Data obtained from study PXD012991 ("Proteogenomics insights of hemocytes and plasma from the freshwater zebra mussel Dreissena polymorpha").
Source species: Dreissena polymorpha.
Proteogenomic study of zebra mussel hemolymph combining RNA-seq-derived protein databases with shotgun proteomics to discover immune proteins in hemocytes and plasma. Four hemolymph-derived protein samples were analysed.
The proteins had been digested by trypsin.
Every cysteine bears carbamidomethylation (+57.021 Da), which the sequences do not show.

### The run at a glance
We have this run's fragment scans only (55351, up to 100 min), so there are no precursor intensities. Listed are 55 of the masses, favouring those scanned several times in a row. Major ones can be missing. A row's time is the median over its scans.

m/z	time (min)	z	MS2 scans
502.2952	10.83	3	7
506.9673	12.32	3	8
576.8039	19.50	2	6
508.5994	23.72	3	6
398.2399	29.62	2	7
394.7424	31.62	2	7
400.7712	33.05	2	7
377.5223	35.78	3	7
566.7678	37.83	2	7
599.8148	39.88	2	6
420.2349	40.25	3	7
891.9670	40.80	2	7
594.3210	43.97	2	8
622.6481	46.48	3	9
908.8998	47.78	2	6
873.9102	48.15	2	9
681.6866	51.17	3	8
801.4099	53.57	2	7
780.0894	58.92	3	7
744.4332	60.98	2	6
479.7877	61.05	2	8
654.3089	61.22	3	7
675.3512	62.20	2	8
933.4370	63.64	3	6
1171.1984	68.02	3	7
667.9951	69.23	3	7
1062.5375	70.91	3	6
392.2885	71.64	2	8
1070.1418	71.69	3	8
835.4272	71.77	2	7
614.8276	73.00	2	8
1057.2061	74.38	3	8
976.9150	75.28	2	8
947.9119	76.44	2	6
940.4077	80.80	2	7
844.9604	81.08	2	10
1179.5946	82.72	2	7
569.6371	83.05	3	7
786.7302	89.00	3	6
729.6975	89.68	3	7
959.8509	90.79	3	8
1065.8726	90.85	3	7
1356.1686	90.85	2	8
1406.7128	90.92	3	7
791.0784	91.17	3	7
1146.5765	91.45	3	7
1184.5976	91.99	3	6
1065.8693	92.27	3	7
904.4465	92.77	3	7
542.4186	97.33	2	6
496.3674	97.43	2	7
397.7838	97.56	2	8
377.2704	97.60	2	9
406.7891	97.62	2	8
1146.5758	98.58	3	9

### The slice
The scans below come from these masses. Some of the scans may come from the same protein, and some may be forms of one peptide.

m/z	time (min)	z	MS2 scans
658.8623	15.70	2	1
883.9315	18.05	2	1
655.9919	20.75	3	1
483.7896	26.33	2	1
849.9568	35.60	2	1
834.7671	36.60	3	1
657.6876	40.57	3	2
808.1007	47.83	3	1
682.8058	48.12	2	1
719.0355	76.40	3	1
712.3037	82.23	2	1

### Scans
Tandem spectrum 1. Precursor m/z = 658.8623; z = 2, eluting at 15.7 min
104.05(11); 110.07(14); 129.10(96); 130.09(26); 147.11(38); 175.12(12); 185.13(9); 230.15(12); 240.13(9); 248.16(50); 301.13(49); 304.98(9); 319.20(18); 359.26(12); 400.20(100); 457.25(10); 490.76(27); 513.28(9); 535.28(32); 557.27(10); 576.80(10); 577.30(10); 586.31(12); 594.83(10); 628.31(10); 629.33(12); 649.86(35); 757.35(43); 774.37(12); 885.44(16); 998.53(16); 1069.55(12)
Proposed sequence: ERAAEAEKLATK (high, 98%)
Protein: Drebrin-like protein (DPMN_098382, A0A9D4R6M6)
Marked peaks:
y1-H2O	129.10
y1-NH3	130.09
y1	147.11
internal LA	185.13
y2-H2O	230.15
y2	248.16
y3	319.20
b9-H2O++	490.76
b10++	535.28
b5	557.27
b11-H2O++	576.80
b11-NH3++	577.30
b6	628.31
precursor-H2O++	649.86
b7	757.35
b8	885.44
b9	998.53
b10	1069.55

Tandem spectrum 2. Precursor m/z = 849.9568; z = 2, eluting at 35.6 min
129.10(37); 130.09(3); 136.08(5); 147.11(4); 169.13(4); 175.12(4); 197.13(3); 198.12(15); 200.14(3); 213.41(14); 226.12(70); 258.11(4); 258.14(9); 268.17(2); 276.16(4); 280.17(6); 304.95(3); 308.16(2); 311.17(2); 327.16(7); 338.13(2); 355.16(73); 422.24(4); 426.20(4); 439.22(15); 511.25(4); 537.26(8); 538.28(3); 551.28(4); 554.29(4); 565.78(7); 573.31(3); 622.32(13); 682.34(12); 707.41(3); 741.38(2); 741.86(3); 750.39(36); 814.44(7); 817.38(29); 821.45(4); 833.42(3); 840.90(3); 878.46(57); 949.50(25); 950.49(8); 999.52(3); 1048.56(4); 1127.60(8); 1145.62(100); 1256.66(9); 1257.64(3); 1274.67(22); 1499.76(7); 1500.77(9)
Proposed sequence: AKPQEPVAPVGSVYEK (high, 99%)
Protein: Drebrin-like protein (DPMN_098382, A0A9D4R6M6)
Marked peaks:
y1-H2O	129.10
y1-NH3	130.09
immonium Y	136.08
y1	147.11
internal PV-CO	169.13
internal PV	197.13
internal PQ-CO	198.12
b2	200.14
internal PQ	226.12
internal QE	258.11
y2-H2O	258.14
internal PVA	268.17
y2	276.16
b3-NH3	280.17
internal PQE	355.16
y3	439.22
b5-NH3	537.26
y4	538.28
internal PQEPV	551.28
b5	554.29
y11++	573.31
internal PQEPVA	622.32
y6	682.34
y14-H2O++	741.38
y14++	750.39
y15++	814.44
b8	821.45
y8	878.46
y9	949.50
y10	1048.56
y11-H2O	1127.60
y11	1145.62
y12-H2O	1256.66
y12-NH3	1257.64
y12	1274.67
y14	1499.76
y14 M+1	1500.77

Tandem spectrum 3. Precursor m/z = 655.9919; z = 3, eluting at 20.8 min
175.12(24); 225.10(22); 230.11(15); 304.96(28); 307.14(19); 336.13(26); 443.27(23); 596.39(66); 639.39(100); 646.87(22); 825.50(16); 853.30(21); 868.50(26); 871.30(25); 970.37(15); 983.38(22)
Proposed sequence: ESHSEDADVKTQPVPK[Carbamyl]R (low, 40%) or none of these (low, 60%)
Protein: Drebrin-like protein (DPMN_098382, A0A9D4R6M6), if the peptide is right
Marked peaks:
y1	175.12
internal SH	225.10
internal TQ	230.11
b3-H2O	336.13
y3	443.27
y5	639.39
b8-H2O	853.30
y7	868.50
b8	871.30
b9	970.37

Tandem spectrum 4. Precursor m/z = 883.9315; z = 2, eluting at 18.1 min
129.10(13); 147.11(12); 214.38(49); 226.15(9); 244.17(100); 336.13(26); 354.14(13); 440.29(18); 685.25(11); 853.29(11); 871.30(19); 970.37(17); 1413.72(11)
Proposed sequence: ESHSEDADVKTQPVPK (fairly high, 90%)
Protein: Drebrin-like protein (DPMN_098382, A0A9D4R6M6)
Marked peaks:
y1-H2O	129.10
y1	147.11
y2-H2O	226.15
y2	244.17
b3-H2O	336.13
b3	354.14
y4	440.29
b6	685.25
b8-H2O	853.29
b8	871.30
b9	970.37
y13	1413.72

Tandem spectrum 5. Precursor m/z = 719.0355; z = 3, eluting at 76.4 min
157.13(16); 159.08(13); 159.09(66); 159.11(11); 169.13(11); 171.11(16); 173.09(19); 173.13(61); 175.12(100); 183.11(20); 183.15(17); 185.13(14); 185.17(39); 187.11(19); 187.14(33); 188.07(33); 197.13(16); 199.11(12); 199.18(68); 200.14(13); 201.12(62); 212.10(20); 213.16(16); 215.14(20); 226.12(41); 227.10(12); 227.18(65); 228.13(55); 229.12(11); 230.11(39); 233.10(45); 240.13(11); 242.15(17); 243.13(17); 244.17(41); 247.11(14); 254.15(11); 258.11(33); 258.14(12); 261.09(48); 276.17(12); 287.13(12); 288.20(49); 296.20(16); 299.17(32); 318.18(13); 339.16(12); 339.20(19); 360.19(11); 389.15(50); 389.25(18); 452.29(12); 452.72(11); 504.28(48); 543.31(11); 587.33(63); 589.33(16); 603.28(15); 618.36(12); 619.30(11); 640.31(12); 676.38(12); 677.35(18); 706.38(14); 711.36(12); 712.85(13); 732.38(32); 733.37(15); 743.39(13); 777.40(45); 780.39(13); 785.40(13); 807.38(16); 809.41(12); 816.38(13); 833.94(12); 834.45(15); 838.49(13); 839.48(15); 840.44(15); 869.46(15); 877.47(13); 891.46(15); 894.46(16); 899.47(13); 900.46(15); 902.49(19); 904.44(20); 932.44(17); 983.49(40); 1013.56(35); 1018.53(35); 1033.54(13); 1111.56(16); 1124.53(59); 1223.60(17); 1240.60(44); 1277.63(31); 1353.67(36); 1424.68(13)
Proposed sequence: MEQVISILEQNHLDDLTR isolated at M+1 (high, 99%)
Protein: Uncharacterized protein (DPMN_119294, A0A9D4GLP5)
Marked peaks:
y1	175.12
a2	233.10
b2	261.09
y2	276.17
b3	389.15
y3	389.25
y4	504.28
y5	619.30
y11++	677.35
y6	732.38
y13++	777.40
y14++	833.94
y7	869.46
y8	983.49
y9	1111.56
y10	1240.60
y11	1353.67

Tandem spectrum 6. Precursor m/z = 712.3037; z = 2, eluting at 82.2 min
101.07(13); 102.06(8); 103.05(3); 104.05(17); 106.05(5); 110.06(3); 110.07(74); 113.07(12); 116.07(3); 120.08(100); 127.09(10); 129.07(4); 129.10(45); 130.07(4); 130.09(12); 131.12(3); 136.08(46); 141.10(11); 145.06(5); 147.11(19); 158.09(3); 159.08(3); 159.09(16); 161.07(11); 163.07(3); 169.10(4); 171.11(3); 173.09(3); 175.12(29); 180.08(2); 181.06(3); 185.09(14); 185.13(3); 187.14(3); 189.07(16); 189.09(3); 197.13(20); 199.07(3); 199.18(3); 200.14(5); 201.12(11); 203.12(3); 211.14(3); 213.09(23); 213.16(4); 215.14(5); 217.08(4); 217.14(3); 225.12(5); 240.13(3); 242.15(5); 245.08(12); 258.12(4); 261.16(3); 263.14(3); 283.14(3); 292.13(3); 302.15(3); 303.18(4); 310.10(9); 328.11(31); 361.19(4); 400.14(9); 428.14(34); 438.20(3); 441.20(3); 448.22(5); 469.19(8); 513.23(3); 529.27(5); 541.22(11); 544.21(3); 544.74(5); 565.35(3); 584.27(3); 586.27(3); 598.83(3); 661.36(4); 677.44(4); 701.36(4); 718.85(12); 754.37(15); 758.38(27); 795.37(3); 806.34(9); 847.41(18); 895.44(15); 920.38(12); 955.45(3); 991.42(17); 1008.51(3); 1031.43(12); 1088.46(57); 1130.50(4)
Proposed sequence: GMFPANYVEVMGS, carrying a sodium ion in place of a proton (+21.982 Da) at an undetermined site (fairly high, 90%)
Protein: Drebrin-like protein (DPMN_098382, A0A9D4R6M6)
Marked peaks:
immonium M	104.05
y1	106.05
immonium F	120.08
immonium Y	136.08
y2-H2O	145.06
a2	161.07
y2	163.07
b2	189.07
internal PAN	283.14
internal ANYV	448.22
internal YVE[Cation:Na]V	513.23
y5	544.21
y7	806.34
y8	920.38
y9	991.42
b9	1031.43
y10	1088.46
b10	1130.50

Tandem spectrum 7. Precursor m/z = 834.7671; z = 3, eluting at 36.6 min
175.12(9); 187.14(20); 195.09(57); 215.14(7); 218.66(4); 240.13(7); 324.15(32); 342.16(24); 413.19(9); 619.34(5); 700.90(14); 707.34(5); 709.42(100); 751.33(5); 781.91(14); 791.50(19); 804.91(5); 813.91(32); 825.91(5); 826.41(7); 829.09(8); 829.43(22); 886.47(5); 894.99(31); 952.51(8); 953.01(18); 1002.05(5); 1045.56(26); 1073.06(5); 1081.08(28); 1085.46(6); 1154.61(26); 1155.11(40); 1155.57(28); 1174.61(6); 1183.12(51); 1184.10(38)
Proposed sequence: HGFASVDQNEPPSRKE[Methyl]PVQLPR (very low, 25%) or HGFASVDQNEPPSR[Methyl]KEPVQLPR (very low, 10%) or none of these (medium, 65%)
Protein: Drebrin-like protein (DPMN_098382, A0A9D4R6M6), if the peptide is right
Marked peaks (first sequence):
y1	175.12
b2	195.09
b3-H2O	324.15
b3	342.16
b4	413.19
y12-NH3++	700.90
y12++	709.42
b15++	825.91
b15++ M+1	826.41
precursor-NH3+++	829.09
precursor-NH3+++ M+1	829.43
y15-NH3++	886.47
y15++	894.99
y16++	952.51
y17++	1002.05
y18++	1045.56
y19++	1081.08
b10	1085.46
y20++	1154.61
y20++ M+1	1155.11
b21-H2O++	1155.57
y21-NH3++	1174.61
y21++	1183.12

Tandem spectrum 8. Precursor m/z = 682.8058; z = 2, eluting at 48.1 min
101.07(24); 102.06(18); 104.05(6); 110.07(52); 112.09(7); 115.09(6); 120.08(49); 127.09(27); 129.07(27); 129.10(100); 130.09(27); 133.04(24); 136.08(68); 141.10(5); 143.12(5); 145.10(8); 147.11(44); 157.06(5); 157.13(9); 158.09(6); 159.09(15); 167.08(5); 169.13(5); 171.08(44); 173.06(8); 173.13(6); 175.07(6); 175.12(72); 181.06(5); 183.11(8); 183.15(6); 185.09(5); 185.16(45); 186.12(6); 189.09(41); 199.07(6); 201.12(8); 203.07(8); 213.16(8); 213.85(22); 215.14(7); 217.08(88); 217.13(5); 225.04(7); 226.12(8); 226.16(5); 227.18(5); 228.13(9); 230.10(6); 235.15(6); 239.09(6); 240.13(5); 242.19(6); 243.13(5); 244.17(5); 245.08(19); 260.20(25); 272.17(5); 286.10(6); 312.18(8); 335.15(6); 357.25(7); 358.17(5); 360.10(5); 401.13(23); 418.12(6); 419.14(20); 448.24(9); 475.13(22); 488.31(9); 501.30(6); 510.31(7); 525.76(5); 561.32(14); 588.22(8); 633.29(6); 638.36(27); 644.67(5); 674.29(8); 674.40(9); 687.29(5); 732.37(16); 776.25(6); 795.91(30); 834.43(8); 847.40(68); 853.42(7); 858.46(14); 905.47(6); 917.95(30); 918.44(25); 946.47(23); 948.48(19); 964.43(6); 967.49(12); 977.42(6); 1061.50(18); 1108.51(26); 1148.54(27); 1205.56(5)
Proposed sequence: TDSDVDEDDILK (high, 99%)
Protein: Drebrin-like protein (DPMN_098382, A0A9D4R6M6)
Marked peaks:
immonium E	102.06
y1-H2O	129.10
y1-NH3	130.09
y1	147.11
a2	189.09
b2-H2O	199.07
b2	217.08
y2-H2O	242.19
y2	260.20
b3-H2O	286.10
internal DED	360.10
b4-H2O	401.13
b4	419.14
internal DEDD	475.13
y4	488.31
precursor-NH3++	674.29
y6	732.37
y7	847.40
y8	946.47
y9	1061.50
y10	1148.54

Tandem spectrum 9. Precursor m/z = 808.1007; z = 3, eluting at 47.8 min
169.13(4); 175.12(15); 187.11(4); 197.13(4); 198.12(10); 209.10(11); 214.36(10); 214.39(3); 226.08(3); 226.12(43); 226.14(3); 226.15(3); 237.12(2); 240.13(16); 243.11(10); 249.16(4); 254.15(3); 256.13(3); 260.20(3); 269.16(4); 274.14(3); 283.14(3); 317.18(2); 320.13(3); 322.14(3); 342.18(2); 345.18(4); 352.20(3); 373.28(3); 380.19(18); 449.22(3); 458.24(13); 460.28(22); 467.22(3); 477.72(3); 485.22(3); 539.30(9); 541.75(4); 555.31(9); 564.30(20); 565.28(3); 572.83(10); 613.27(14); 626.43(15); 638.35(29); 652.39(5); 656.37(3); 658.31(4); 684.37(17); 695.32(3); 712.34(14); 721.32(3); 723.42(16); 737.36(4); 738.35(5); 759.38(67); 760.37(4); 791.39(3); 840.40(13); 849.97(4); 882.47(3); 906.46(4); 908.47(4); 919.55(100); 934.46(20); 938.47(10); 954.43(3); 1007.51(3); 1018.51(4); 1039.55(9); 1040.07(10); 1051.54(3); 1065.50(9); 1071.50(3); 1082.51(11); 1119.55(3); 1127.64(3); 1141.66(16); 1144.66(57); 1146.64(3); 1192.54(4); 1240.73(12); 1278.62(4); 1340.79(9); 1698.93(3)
Proposed sequence: ASVSPGPQPSSSPVPQPVALHQVR (fairly high, 90%)
Protein: MADS-box domain-containing protein (DPMN_109401, A0A9D4KA75)
Marked peaks:
y1	175.12
b3-H2O	240.13
internal SVS-H2O	256.13
internal SVS	274.14
internal GPQ	283.14
b4	345.18
internal PGPQ	380.19
y8++	460.28
y4	539.30
y10++	572.83
y5	652.39
y6	723.42
y16++	849.97
y8	919.55
y20++	1039.55
b12	1082.51
y10-NH3	1127.64
y10	1144.66
y12	1340.79
y16	1698.93

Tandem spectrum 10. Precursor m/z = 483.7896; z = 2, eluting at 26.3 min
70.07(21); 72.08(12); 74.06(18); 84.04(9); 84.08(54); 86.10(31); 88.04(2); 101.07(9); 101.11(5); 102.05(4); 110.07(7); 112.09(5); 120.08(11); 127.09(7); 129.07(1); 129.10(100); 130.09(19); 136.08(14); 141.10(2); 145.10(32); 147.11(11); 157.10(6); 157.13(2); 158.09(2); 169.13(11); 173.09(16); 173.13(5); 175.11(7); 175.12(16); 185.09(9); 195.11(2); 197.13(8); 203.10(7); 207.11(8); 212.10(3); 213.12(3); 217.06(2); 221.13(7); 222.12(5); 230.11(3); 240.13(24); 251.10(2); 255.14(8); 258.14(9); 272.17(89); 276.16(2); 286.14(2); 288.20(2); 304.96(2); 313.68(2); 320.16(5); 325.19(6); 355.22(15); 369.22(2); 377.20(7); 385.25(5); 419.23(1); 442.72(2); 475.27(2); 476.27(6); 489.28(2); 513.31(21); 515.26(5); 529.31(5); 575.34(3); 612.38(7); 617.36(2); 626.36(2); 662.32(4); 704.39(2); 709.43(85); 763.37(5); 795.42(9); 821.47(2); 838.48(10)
Proposed sequence: KEPVQLPR (high, 99%)
Protein: Drebrin-like protein (DPMN_098382, A0A9D4R6M6)
Marked peaks:
immonium P	70.07
immonium V	72.08
immonium E-H2O	84.04
immonium K-NH3	84.08
immonium L/I	86.10
immonium Q	101.07
a1	101.11
immonium E	102.05
immonium R-NH3	112.09
y1-NH3	158.09
internal PV-CO	169.13
y1	175.12
internal PV	197.13
b2-H2O	240.13
y2-NH3	255.14
b2	258.14
y2	272.17
internal PVQ	325.19
y6++	355.22
y3	385.25
precursor-NH3++	475.27
y4	513.31
y5	612.38
y6	709.43
y7	838.48
Probably mixed in: TAGYVVTEK, charge 2, m/z 484.26; its peaks: y1 147.11, b2 173.09, b3 230.11, y2 276.16, y3 377.20, y4 476.27, y5 575.34, y7 795.42

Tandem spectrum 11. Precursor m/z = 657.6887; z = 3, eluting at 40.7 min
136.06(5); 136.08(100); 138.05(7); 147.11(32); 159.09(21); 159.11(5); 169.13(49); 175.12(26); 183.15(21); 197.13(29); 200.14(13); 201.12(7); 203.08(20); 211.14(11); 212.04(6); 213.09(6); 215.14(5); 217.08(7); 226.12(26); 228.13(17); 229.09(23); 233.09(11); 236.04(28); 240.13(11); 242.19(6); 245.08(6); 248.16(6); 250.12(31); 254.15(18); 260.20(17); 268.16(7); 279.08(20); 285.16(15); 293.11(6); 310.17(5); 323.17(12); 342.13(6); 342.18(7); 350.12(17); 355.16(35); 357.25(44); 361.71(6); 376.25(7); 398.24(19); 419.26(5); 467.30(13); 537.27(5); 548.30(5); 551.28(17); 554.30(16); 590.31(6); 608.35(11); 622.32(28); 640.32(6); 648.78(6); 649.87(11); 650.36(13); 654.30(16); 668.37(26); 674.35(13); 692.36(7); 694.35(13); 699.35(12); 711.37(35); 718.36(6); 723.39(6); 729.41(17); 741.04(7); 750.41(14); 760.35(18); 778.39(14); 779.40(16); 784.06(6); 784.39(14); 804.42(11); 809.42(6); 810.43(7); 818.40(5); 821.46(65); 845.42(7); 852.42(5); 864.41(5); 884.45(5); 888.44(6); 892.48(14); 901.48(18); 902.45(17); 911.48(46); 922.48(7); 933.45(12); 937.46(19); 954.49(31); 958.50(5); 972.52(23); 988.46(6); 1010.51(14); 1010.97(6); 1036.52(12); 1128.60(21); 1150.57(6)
Compared with scan 2, the neutral mass is about 272.15 Da heavier. Shared peaks include that scan's b2, b5, b8 and y1. Moved by the same mass: scan 2's y2 to 548.30 (y4 here), y3 to 711.37 (y5 here), y4 to 810.43 (y6 here), y6 to 954.49 (y8 here).
Proposed sequence: AKPQEPVAPVGSVYEK[Carbamyl]TK (fairly high, 90%)
Protein: Drebrin-like protein (DPMN_098382, A0A9D4R6M6)
Marked peaks:
immonium Y	136.08
y1	147.11
b2	200.14
y2	248.16
internal PVG	254.15
internal PVA	268.16
internal PQE	355.16
y3	419.26
b5-NH3	537.27
y4	548.30
internal PQEPV	551.28
b5	554.30
internal PQEPVA	622.32
y5-NH3	694.35
y5	711.37
b7	750.41
b8-NH3	804.42
y6	810.43
b8	821.46
b9-NH3	901.48
y8-NH3	937.46
y8	954.49
y9-NH3	1036.52

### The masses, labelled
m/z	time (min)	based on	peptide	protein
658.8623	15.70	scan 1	ERAAEAEKLATK	Drebrin-like protein (A0A9D4R6M6)
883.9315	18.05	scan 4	ESHSEDADVKTQPVPK	Drebrin-like protein (A0A9D4R6M6)
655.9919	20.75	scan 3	ESHSEDADVKTQPVPK[Carbamyl]R (only a guess)	Drebrin-like protein (A0A9D4R6M6), if the peptide is right
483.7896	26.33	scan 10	KEPVQLPR	Drebrin-like protein (A0A9D4R6M6)
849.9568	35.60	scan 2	AKPQEPVAPVGSVYEK	Drebrin-like protein (A0A9D4R6M6)
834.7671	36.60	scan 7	HGFASVDQNEPPSRKE[Methyl]PVQLPR (only a guess)	Drebrin-like protein (A0A9D4R6M6), if the peptide is right
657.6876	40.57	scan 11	AKPQEPVAPVGSVYEK[Carbamyl]TK	Drebrin-like protein (A0A9D4R6M6)
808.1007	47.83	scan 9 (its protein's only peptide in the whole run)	ASVSPGPQPSSSPVPQPVALHQVR	MADS-box domain-containing protein (A0A9D4KA75) (rests on one peptide)
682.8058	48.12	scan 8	TDSDVDEDDILK	Drebrin-like protein (A0A9D4R6M6)
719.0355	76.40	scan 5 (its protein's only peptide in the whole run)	MEQVISILEQNHLDDLTR isolated at M+1	Uncharacterized protein (A0A9D4GLP5) (rests on one peptide)
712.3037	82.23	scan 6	GMFPANYVEVMGS, carrying a sodium ion in place of a proton (+21.982 Da) at an undetermined site	Drebrin-like protein (A0A9D4R6M6)

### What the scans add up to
- Scans 1, 2, 4, 6, 8, 10 and 11: 7 peptides of Drebrin-like protein (DPMN_098382, A0A9D4R6M6). These scans cover residues 42-53, 70-87, 198-209, 221-236, 255-262 and 439-451 of its 451 residues. Scans 3 and 7 may belong here too.